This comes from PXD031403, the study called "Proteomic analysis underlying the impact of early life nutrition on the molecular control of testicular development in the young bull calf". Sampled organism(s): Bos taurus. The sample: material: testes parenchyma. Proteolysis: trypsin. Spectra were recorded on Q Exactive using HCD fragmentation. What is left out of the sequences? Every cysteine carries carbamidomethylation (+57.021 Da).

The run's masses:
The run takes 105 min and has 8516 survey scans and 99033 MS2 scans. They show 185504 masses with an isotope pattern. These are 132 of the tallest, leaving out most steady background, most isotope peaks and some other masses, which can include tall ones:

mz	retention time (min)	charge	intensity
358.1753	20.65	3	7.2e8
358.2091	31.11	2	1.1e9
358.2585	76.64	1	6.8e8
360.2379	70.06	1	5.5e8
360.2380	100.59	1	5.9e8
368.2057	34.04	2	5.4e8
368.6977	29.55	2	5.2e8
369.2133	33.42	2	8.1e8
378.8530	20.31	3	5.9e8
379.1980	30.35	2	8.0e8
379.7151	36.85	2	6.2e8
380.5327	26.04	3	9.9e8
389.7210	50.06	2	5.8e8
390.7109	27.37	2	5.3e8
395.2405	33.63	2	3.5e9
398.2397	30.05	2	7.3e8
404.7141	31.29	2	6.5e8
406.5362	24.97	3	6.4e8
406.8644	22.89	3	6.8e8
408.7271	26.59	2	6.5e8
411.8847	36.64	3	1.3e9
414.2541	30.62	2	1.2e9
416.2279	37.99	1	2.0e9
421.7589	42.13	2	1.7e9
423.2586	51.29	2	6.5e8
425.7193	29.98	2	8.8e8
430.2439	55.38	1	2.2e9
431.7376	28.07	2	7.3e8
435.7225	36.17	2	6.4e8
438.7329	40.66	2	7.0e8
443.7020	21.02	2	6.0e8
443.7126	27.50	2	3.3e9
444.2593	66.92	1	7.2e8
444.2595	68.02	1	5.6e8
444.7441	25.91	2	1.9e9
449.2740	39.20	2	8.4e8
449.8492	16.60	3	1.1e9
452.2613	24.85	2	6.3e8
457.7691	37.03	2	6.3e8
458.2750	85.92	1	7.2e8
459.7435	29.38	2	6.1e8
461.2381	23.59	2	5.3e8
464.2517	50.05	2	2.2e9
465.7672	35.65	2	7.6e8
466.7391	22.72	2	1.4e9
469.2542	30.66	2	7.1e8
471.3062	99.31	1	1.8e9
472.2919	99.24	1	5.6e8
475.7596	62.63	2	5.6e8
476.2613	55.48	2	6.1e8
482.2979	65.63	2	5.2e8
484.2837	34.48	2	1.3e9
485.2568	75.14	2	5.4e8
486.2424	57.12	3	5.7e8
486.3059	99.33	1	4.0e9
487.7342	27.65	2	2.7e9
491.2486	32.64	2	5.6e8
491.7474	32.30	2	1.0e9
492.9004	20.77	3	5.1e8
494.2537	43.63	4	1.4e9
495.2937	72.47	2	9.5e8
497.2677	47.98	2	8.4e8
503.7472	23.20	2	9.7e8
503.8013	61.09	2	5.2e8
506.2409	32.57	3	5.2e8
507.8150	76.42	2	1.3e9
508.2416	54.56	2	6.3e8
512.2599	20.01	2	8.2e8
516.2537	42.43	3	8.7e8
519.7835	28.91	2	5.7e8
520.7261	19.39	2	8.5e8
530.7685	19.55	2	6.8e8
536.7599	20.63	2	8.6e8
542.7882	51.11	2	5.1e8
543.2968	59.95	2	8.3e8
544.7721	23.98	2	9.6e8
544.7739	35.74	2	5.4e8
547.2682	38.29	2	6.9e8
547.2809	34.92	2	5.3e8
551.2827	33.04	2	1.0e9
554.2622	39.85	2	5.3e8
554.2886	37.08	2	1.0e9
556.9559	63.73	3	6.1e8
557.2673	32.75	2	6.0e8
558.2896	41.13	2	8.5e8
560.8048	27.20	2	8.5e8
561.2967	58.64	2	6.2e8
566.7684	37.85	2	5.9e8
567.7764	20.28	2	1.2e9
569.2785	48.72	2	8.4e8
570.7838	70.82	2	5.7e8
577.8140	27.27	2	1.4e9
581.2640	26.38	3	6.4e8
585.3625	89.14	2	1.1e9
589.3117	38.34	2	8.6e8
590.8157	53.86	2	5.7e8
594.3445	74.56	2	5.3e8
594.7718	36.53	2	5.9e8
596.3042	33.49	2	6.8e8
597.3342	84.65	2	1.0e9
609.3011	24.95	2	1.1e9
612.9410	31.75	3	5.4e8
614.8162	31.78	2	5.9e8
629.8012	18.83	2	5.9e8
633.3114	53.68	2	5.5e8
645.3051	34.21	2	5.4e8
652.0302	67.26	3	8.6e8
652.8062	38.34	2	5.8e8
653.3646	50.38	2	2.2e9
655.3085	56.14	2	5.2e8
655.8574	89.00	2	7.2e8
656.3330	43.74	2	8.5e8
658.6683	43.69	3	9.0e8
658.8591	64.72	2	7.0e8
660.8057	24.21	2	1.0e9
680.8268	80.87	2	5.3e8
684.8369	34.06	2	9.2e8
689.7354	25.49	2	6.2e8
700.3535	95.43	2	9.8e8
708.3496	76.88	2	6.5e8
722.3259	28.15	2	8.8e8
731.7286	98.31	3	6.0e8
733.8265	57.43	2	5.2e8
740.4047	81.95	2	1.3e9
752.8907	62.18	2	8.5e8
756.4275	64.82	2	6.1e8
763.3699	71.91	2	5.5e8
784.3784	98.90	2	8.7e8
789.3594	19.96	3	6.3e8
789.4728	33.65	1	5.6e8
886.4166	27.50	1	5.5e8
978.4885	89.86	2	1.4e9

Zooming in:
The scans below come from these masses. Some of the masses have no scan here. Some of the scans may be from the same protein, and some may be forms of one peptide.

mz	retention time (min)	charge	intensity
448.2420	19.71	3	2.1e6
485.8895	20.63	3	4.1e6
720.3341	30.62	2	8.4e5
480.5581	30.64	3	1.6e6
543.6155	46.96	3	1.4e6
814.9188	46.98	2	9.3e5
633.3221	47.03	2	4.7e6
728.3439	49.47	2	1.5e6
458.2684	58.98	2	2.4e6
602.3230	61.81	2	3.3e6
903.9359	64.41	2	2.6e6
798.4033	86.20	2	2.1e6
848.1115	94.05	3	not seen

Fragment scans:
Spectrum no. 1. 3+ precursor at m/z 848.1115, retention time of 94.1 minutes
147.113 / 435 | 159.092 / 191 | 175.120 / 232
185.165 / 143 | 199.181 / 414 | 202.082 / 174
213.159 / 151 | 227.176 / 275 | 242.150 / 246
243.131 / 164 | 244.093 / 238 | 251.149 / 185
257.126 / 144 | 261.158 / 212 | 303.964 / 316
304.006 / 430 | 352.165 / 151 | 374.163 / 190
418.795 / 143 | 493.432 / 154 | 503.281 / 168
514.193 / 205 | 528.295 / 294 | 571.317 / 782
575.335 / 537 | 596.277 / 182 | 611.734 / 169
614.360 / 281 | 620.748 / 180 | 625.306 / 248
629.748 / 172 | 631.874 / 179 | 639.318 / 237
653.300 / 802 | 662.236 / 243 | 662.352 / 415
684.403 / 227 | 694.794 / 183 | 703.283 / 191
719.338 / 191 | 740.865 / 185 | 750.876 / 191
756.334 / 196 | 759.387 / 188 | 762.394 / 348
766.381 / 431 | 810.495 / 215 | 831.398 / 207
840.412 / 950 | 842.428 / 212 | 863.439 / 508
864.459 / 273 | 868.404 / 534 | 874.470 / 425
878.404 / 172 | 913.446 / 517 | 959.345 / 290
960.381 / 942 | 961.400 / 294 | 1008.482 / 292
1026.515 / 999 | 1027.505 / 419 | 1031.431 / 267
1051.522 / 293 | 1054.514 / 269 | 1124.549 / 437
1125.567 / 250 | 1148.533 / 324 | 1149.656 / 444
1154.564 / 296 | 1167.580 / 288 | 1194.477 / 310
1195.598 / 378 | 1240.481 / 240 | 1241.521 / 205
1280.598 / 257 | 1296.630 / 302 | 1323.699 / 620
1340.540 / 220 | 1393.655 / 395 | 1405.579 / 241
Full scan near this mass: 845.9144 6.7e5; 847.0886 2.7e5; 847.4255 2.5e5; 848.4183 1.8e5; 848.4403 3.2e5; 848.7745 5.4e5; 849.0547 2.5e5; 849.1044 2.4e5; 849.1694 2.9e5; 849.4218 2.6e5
Potential peptides:
1) INEDIGHGDLSELPELHALTAGLK | 0.60
Assigned peaks: 575.335 (y11^2+), 1149.656 (y11), 147.113 (y1), 1027.505 (b19^2+), 1393.655 (b13), 1280.598 (b12), 810.495 (y8), 842.428 (p-NH3^3+), 631.874 (y12^2+)

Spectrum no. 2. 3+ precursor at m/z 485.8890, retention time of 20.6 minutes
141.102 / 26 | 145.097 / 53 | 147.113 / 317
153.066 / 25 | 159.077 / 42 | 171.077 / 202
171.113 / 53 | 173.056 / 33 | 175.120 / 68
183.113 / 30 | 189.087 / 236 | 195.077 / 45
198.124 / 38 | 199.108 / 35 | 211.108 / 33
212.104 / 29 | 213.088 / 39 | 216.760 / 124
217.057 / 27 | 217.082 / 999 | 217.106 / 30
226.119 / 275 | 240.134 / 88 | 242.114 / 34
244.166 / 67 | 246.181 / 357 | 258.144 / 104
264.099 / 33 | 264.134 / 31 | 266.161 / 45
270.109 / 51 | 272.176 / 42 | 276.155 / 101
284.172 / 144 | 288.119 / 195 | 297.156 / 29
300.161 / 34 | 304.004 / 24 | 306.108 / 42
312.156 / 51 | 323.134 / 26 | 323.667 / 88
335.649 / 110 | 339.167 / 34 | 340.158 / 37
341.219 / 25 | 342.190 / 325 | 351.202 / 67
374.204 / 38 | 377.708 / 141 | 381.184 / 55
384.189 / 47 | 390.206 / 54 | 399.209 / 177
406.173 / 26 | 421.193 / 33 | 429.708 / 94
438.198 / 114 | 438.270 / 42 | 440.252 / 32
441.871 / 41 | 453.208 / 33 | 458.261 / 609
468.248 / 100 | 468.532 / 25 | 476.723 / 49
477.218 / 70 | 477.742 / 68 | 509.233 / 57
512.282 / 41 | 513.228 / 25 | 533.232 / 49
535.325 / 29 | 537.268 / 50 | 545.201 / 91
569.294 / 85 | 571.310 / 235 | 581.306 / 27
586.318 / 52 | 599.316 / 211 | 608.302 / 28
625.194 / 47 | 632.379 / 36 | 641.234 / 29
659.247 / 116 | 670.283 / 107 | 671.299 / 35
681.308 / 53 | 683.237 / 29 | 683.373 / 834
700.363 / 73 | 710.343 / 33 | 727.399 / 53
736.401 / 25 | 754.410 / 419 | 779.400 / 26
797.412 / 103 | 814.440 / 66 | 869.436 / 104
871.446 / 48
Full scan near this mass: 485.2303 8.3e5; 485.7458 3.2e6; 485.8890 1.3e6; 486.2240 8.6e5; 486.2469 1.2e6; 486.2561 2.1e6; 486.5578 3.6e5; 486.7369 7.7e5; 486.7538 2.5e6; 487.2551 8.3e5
Potential peptides:
1) NPQM(ox)GDPTSLDHK | 0.99
Assigned peaks: 147.113 (y1), 599.316 (y5), 399.209 (y7^2+), 284.172 (y2), 659.247 (b6), 797.412 (y7), 700.363 (y6), 381.184 (y3-H2O), 390.206 (y7-H2O^2+), 476.723 (y9-NH3^2+), 195.077 (b2-NH3), 266.161 (y2-H2O), 512.282 (y4), 340.158 (b3), 671.299 (y12^2+), 300.161 (y5^2+), 641.234 (b6-H2O), 212.104 (b2), 581.306 (y5-H2O), 779.400 (y7-H2O), 323.134 (b3-NH3)
Likely interfering peptide: TDAPQPDVK/2 at m/z 485.75, with 217.082 (b2), 246.181 (y2), 288.119 (b3), 458.261 (y4), 513.228 (b5), 586.318 (y5), 683.373 (y6), 754.410 (y7), 869.436 (y8)

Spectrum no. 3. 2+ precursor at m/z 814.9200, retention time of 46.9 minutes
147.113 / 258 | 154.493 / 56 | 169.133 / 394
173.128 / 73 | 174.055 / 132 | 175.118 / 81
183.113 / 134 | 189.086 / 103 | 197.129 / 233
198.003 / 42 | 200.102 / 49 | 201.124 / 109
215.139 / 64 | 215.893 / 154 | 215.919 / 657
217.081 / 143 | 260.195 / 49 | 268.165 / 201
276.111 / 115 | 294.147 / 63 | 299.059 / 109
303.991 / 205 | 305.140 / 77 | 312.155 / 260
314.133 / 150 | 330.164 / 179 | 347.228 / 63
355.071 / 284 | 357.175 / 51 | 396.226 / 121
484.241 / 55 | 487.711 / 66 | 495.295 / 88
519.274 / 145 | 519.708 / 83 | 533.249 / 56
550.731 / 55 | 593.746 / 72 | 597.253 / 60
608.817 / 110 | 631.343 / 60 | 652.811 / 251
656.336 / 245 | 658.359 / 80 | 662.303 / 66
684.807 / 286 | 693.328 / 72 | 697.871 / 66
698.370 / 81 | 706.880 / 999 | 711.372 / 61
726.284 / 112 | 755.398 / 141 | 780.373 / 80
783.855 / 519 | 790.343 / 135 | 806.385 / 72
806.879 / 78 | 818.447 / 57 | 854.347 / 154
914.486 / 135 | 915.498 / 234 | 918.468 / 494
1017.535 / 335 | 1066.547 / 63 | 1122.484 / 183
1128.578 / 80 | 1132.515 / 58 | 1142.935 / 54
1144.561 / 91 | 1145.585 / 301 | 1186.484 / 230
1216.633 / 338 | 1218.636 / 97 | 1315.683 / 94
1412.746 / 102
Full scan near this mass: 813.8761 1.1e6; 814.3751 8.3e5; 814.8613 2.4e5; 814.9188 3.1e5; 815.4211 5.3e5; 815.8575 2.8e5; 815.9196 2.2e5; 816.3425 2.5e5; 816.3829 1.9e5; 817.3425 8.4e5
Potential peptides:
1) SEPVAQVYVHGDSLK | 0.99
Assigned peaks: 706.880 (y13^2+), 918.468 (y8), 1216.633 (y11), 1017.535 (y9), 1145.585 (y10), 147.113 (y1), 656.336 (y6), 268.165 (int PVA), 314.133 (b3), 519.274 (y5), 217.081 (b2), 755.398 (y7), 396.226 (int PVAQ), 608.817 (y11^2+), 189.086 (a2), 1412.746 (y13), 1315.683 (y12), 495.295 (int PVAQV), 698.370 (y13-NH3^2+), 658.359 (y12^2+), 1128.578 (y10-NH3), 697.871 (y13-H2O^2+), 347.228 (y3), 711.372 (b7), 484.241 (b5), 260.195 (y2)

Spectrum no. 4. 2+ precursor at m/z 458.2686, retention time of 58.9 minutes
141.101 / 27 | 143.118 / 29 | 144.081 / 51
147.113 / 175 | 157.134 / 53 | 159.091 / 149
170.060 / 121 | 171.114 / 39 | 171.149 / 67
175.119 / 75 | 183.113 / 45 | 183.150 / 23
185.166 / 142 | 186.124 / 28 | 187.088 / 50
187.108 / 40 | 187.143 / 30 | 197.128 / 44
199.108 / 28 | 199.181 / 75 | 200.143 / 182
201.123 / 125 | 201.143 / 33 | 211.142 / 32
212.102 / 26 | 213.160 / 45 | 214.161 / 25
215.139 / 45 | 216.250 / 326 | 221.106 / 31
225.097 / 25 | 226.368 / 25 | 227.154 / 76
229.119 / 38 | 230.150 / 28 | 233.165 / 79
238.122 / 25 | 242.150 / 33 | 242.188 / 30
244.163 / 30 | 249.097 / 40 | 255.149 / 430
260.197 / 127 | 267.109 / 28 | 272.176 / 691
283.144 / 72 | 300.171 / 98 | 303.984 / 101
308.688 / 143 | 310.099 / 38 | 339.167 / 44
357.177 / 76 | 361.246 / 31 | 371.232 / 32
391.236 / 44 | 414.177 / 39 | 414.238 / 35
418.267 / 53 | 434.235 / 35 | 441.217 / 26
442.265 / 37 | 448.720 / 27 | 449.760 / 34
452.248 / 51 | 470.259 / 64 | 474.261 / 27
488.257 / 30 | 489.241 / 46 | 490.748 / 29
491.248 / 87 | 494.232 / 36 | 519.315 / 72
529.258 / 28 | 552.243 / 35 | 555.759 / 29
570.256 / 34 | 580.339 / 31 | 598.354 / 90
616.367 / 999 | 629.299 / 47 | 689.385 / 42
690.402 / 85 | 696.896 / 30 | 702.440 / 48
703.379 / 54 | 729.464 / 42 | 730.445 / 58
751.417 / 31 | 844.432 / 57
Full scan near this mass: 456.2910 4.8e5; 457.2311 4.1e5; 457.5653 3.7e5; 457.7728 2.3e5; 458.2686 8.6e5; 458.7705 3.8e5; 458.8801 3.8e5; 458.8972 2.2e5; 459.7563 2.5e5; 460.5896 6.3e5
Potential peptides:
1) WLPTGTLK | 0.99
Assigned peaks: 616.367 (y6), 272.176 (a2), 147.113 (y1), 159.091 (Imm-W), 308.688 (y6^2+), 260.197 (y2), 201.123 (y4-NH3^2+), 300.171 (b2), 598.354 (y6-H2O), 357.177 (int PTGT), 519.315 (y5), 470.259 (int PTGTL), 418.267 (y4), 215.139 (int TL), 197.128 (int TL-H2O), 171.114 (int PT-CO), 449.760 (p-NH3^2+), 211.142 (int LP), 751.417 (b7-H2O), 361.246 (y3), 242.188 (y2-H2O), 187.143 (int TL-CO), 199.108 (int PT), 183.150 (int LP-CO)

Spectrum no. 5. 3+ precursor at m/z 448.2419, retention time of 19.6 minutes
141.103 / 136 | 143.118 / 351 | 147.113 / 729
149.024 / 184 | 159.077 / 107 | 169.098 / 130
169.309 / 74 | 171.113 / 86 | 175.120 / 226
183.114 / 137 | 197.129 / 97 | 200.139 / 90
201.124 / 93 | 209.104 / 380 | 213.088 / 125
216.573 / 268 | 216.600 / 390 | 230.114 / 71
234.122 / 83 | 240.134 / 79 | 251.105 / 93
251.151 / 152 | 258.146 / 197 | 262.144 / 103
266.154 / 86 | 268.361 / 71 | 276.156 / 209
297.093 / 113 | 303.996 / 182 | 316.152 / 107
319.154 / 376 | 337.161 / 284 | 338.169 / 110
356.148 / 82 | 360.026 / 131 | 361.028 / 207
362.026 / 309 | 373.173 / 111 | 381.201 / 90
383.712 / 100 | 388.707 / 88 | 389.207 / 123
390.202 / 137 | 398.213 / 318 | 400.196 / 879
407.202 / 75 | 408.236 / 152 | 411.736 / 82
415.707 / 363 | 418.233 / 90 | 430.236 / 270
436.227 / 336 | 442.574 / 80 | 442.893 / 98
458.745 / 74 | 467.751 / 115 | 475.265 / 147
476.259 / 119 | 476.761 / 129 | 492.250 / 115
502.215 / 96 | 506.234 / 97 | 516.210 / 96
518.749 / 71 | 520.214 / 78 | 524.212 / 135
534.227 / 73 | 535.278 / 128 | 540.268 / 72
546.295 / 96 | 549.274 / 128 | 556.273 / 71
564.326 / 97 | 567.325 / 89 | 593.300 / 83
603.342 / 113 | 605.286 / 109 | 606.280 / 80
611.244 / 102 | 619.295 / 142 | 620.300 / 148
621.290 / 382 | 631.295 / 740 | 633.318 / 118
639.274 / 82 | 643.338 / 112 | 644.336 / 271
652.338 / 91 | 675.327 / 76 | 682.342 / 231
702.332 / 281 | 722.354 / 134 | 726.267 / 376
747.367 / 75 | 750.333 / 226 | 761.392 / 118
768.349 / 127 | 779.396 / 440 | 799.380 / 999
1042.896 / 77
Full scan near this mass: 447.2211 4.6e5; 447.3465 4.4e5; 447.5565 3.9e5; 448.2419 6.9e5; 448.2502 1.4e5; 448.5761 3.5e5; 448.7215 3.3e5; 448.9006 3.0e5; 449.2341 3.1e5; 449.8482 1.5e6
Potential peptides:
1) HAQVKPDGTYVK | 0.99
Assigned peaks: 147.113 (y1), 779.396 (y7), 209.104 (b2), 319.154 (b3-H2O), 436.227 (b4), 337.161 (b3), 682.342 (y6), 408.236 (a4), 390.202 (y7^2+), 549.274 (b10^2+), 761.392 (y7-H2O), 564.326 (b5), 381.201 (y7-H2O^2+), 388.707 (b7^2+), 540.268 (b10-H2O^2+)

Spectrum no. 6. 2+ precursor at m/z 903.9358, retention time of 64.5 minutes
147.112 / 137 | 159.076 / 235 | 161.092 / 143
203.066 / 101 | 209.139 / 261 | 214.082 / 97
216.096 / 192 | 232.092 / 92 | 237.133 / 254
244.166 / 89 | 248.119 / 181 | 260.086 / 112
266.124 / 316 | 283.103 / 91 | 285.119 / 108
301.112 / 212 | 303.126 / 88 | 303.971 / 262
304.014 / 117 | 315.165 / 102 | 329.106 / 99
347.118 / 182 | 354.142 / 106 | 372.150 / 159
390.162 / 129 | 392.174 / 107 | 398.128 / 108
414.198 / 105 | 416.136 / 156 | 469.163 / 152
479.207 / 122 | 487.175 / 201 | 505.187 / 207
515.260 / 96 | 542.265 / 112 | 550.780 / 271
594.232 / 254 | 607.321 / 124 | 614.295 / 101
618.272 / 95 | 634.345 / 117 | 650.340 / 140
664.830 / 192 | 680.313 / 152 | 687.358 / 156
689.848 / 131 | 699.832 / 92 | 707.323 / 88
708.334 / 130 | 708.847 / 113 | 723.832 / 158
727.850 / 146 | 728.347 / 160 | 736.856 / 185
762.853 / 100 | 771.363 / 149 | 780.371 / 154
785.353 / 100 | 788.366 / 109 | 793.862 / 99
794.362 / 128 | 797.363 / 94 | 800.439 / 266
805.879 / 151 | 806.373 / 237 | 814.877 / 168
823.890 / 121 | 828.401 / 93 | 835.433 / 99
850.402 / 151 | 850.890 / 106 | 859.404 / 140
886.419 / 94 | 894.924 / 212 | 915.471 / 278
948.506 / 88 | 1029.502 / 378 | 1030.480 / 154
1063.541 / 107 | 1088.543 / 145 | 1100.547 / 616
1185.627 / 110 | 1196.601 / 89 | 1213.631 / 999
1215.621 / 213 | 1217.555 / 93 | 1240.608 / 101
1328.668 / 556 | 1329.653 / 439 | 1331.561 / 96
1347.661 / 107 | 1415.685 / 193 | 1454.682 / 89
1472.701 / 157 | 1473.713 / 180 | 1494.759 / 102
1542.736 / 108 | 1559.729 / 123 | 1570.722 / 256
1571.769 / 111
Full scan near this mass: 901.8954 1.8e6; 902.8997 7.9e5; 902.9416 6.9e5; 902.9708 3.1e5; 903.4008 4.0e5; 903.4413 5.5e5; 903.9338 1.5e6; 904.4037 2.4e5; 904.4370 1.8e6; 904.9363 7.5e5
Potential peptides: not identified

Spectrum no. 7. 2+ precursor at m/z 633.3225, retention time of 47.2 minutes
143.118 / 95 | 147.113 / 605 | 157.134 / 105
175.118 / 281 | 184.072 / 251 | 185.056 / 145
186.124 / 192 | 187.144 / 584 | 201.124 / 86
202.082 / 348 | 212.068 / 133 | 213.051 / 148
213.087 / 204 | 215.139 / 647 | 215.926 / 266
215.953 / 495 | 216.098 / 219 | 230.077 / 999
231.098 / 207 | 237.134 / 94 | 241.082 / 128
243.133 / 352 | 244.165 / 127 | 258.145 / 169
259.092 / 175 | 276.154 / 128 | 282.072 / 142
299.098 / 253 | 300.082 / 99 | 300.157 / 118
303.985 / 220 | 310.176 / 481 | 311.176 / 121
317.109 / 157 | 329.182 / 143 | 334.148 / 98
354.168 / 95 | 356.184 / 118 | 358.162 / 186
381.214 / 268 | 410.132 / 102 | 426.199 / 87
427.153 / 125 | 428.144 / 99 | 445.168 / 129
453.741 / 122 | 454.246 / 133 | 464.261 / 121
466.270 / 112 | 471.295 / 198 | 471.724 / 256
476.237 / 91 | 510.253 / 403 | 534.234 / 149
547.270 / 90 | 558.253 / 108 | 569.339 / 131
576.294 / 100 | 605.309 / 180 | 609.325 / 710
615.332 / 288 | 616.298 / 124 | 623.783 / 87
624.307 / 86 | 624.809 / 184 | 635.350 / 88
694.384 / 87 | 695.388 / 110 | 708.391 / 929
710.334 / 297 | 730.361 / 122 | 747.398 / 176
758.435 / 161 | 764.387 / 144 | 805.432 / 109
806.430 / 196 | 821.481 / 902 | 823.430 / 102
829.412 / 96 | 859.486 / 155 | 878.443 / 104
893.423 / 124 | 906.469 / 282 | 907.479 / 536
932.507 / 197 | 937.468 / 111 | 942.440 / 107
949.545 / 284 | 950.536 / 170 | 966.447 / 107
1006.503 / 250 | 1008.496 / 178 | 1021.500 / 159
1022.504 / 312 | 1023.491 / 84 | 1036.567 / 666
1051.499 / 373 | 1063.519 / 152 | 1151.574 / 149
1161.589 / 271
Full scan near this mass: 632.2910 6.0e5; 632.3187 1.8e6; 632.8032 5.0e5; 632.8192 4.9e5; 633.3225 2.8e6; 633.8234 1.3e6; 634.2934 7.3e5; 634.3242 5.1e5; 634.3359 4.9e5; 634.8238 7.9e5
Potential peptides:
1) NDSQLVVEAYK | 0.99
Assigned peaks: 230.077 (b2), 708.391 (y6), 821.481 (y7), 609.325 (y5), 1036.567 (y9), 147.113 (y1), 310.176 (y2), 510.253 (y4), 202.082 (a2), 949.545 (y8), 381.214 (y3), 299.098 (b3-H2O), 932.507 (y8-NH3), 624.809 (p-NH3^2+), 317.109 (b3), 213.051 (b2-NH3), 329.182 (int SQL), 212.068 (b2-H2O), 445.168 (b4), 427.153 (b4-H2O), 300.157 (int VEA), 466.270 (y8-H2O^2+), 558.253 (b5), 576.294 (y10^2+), 300.082 (b3-NH3), 428.144 (b4-NH3)
Likely interfering peptide: GM(ox)GGAMDLVSSAR/2 at m/z 634.29, with 175.118 (y1), 747.398 (y7), 878.443 (y8), 1006.503 (y10), 1063.519 (y11)

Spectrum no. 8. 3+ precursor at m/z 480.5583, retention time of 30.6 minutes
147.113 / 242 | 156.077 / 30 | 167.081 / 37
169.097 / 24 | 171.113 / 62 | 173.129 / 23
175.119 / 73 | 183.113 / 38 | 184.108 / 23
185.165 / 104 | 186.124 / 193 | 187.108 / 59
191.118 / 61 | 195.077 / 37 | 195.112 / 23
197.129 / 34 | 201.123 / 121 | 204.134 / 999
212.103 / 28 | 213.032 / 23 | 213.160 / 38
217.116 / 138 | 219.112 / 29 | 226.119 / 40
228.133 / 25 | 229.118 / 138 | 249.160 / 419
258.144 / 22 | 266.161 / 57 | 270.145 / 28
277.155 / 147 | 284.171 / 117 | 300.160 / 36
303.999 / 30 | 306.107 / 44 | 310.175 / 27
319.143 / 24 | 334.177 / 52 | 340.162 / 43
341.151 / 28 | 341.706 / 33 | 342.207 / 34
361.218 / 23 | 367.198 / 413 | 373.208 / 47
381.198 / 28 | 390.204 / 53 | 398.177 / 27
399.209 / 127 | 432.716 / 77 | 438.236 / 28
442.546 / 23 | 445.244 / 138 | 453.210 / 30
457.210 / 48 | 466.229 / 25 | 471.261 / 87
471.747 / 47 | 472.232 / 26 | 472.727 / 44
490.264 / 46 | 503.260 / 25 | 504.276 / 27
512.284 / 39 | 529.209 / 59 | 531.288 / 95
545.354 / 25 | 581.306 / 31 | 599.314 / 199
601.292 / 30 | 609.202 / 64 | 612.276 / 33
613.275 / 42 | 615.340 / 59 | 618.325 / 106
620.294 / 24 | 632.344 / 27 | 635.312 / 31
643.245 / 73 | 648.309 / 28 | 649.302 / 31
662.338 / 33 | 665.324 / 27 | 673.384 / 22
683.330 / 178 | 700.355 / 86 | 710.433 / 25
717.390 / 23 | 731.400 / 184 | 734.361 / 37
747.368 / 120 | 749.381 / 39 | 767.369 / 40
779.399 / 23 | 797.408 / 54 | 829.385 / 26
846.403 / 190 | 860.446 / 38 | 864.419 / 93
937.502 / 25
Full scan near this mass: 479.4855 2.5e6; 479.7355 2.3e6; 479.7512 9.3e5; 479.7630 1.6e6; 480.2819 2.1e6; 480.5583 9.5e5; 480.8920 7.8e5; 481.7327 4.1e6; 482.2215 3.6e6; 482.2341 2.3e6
Relative to scan 2, the neutral mass is about 15.99 Da lighter. The peaks in common include scan 2's y1, y2, y4, y5, y5^2+, y6, y7 and y7^2+. Shifted by that mass: that scan's b6 to 643.245.
Potential peptides:
1) NPQMGDPTSLDHK | 0.99
Assigned peaks: 147.113 (y1), 599.314 (y5), 683.330 (y6-NH3), 399.209 (y7^2+), 284.171 (y2), 700.355 (y6), 643.245 (b6), 266.161 (y2-H2O), 797.408 (y7), 390.204 (y7-H2O^2+), 340.162 (b3), 512.284 (y4), 195.077 (b2-NH3), 300.160 (y5^2+), 581.306 (y5-H2O), 212.103 (b2), 779.399 (y7-H2O), 184.108 (a2)

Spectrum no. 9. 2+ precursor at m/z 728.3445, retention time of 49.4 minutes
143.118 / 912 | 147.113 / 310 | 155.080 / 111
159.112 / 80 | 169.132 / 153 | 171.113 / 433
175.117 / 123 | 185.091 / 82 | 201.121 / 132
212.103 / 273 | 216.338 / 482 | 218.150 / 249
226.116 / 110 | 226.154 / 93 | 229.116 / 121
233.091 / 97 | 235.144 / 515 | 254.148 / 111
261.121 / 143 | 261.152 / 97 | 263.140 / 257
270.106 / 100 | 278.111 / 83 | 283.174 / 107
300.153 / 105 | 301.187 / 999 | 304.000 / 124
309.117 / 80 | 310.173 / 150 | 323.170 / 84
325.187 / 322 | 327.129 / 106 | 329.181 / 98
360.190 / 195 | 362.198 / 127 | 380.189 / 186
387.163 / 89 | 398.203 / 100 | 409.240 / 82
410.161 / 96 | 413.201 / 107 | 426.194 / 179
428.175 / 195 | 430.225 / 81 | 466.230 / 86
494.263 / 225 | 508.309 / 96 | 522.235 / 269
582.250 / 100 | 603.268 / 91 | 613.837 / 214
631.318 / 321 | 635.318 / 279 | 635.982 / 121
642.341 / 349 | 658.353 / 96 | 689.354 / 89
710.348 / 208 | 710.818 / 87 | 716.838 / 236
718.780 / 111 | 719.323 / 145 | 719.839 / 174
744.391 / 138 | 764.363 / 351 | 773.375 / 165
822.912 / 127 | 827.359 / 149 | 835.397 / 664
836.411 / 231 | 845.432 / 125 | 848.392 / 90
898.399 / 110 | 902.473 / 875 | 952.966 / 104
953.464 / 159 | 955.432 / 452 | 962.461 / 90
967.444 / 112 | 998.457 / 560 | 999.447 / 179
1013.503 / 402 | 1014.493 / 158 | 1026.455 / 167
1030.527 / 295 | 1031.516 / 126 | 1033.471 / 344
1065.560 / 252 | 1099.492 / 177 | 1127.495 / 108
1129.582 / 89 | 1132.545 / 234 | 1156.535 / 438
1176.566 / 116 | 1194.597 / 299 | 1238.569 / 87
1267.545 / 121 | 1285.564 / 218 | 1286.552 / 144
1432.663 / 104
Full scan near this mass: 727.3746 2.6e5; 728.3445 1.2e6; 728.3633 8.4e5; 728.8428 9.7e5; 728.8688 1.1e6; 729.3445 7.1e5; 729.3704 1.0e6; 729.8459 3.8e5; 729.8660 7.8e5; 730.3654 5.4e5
Potential peptides:
1) GIEGTYAELCTNK | 0.99
Assigned peaks: 143.118 (a2), 835.397 (y7), 998.457 (y8), 1156.535 (y10), 171.113 (b2), 764.363 (y6), 147.113 (y1), 635.318 (y5), 522.235 (y4), 1285.564 (y11), 1099.492 (y9), 719.839 (p-NH3^2+), 362.198 (y3), 1267.545 (y11-H2O), 300.153 (b3), 261.152 (y2), 603.268 (b6-H2O)

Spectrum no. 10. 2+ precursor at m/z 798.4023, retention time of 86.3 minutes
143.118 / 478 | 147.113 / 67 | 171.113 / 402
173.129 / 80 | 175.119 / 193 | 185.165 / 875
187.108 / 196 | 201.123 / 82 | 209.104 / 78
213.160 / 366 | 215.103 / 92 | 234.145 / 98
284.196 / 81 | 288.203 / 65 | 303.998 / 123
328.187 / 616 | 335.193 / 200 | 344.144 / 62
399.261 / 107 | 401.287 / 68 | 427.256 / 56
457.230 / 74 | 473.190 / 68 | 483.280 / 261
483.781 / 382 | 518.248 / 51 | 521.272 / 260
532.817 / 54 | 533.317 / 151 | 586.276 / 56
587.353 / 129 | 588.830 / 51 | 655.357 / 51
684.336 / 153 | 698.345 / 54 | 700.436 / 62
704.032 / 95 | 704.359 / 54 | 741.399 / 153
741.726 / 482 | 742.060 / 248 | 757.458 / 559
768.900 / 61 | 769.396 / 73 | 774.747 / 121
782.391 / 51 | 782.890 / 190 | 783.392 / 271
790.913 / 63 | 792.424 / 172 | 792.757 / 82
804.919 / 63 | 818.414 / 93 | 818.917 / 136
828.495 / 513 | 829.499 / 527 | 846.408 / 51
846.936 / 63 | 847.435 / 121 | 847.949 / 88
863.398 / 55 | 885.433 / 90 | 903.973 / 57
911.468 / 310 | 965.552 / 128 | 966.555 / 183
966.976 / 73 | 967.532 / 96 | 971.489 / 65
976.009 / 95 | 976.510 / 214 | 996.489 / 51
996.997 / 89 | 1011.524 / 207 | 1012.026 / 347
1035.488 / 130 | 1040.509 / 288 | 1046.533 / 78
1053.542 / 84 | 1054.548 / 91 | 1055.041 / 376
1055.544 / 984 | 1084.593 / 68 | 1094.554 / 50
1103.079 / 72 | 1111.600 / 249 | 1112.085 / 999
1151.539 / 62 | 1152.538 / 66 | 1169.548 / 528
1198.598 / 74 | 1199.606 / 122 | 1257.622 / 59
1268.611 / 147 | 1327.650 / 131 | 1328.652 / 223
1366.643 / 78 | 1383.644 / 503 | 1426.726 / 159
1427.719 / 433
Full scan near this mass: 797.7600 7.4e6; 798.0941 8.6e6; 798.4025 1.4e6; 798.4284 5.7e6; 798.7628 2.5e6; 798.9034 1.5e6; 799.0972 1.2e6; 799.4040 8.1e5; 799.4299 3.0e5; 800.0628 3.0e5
Potential peptides:
1) LVDVEELNYWTSK | 0.99
Assigned peaks: 185.165 (a2), 328.187 (b3), 1169.548 (y9), 1383.644 (y11), 213.160 (b2), 911.468 (y7), 1040.509 (y8), 521.272 (y4), 335.193 (y3), 684.336 (y5), 1268.611 (y10), 399.261 (a4), 234.145 (y2), 473.190 (int DVEE), 147.113 (y1), 1152.538 (y9-H2O isotope), 344.144 (int DVE), 1151.539 (y9-H2O), 427.256 (b4)

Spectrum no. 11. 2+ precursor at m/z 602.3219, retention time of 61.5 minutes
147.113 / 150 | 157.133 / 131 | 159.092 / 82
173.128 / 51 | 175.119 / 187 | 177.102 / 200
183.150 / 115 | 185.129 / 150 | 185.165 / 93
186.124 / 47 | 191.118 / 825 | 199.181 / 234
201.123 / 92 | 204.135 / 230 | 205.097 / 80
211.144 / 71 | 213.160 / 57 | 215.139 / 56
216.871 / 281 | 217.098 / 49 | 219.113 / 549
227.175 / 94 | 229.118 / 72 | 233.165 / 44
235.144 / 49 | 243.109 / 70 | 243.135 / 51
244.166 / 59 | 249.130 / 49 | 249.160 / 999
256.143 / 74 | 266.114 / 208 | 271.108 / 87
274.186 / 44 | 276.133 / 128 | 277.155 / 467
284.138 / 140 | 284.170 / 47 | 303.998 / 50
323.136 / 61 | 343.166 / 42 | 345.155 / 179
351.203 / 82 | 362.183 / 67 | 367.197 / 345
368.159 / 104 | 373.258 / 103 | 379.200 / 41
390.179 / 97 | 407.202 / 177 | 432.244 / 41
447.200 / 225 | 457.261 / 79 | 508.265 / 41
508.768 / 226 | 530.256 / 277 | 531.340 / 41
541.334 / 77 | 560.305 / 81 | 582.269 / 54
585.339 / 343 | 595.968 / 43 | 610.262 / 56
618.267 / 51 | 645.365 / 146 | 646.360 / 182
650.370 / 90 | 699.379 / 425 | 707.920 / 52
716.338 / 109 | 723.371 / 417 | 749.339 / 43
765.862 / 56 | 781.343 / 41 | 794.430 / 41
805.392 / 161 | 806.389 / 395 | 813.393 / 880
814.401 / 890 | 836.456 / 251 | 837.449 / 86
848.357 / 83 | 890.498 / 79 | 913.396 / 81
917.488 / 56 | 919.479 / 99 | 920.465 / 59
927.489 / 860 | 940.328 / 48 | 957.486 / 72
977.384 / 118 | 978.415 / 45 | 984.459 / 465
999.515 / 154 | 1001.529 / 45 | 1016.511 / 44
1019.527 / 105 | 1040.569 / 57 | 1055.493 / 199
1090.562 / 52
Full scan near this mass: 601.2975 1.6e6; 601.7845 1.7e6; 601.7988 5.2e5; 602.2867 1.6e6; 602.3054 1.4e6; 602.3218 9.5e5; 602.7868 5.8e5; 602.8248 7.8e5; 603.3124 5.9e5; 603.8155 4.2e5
Potential peptides:
1) YLLDNPDVVR | 0.99
Assigned peaks: 249.160 (a2), 814.401 (y7), 927.489 (y8), 277.155 (b2), 699.379 (y6), 585.339 (y5), 175.119 (y1), 373.258 (y3), 1040.569 (y9), 284.170 (y5-H2O^2+), 274.186 (y2)
Likely interfering peptide: FAGNPWYYGK/2 at m/z 601.78, with 147.113 (y1), 204.135 (y2), 219.113 (b2), 276.133 (b3), 367.197 (y3), 390.179 (b4), 716.338 (y5), 813.393 (y6), 984.459 (y8), 1055.493 (y9)

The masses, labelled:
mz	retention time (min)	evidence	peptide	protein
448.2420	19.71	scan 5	HAQVKPDGTYVK	ACOX1
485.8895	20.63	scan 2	NPQM(ox)GDPTSLDHK	FNBP1
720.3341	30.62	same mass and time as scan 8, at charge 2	NPQMGDPTSLDHK	FNBP1
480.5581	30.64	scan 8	NPQMGDPTSLDHK	FNBP1
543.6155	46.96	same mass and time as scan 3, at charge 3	SEPVAQVYVHGDSLK	ACSL6
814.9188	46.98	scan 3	SEPVAQVYVHGDSLK	ACSL6
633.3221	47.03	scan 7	NDSQLVVEAYK	FNBP1
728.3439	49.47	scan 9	GIEGTYAELCTNK	ACSL6
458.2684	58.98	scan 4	WLPTGTLK	ACSL6
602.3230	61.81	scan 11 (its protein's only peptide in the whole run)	YLLDNPDVVR	ETFBKMT (rests on one peptide)
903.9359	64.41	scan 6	unknown	-
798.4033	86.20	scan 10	LVDVEELNYWTSK	ACSL6
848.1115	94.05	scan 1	INEDIGHGDLSELPELHALTAGLK (uncertain)	ACOX1, if the peptide is right

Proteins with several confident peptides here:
- Scans 2, 7 and 8: 2 peptides of Formin binding protein 1 (FNBP1, G5E6K6). These scans cover residues 263-273 and 473-485 of its 645 residues.
- Scans 3, 4, 9 and 10: 4 peptides of Long-chain-fatty-acid--CoA ligase (ACSL6, A0A3Q1ME91). These scans cover residues 513-525, 566-573, 602-616 and 638-650 of its 719 residues.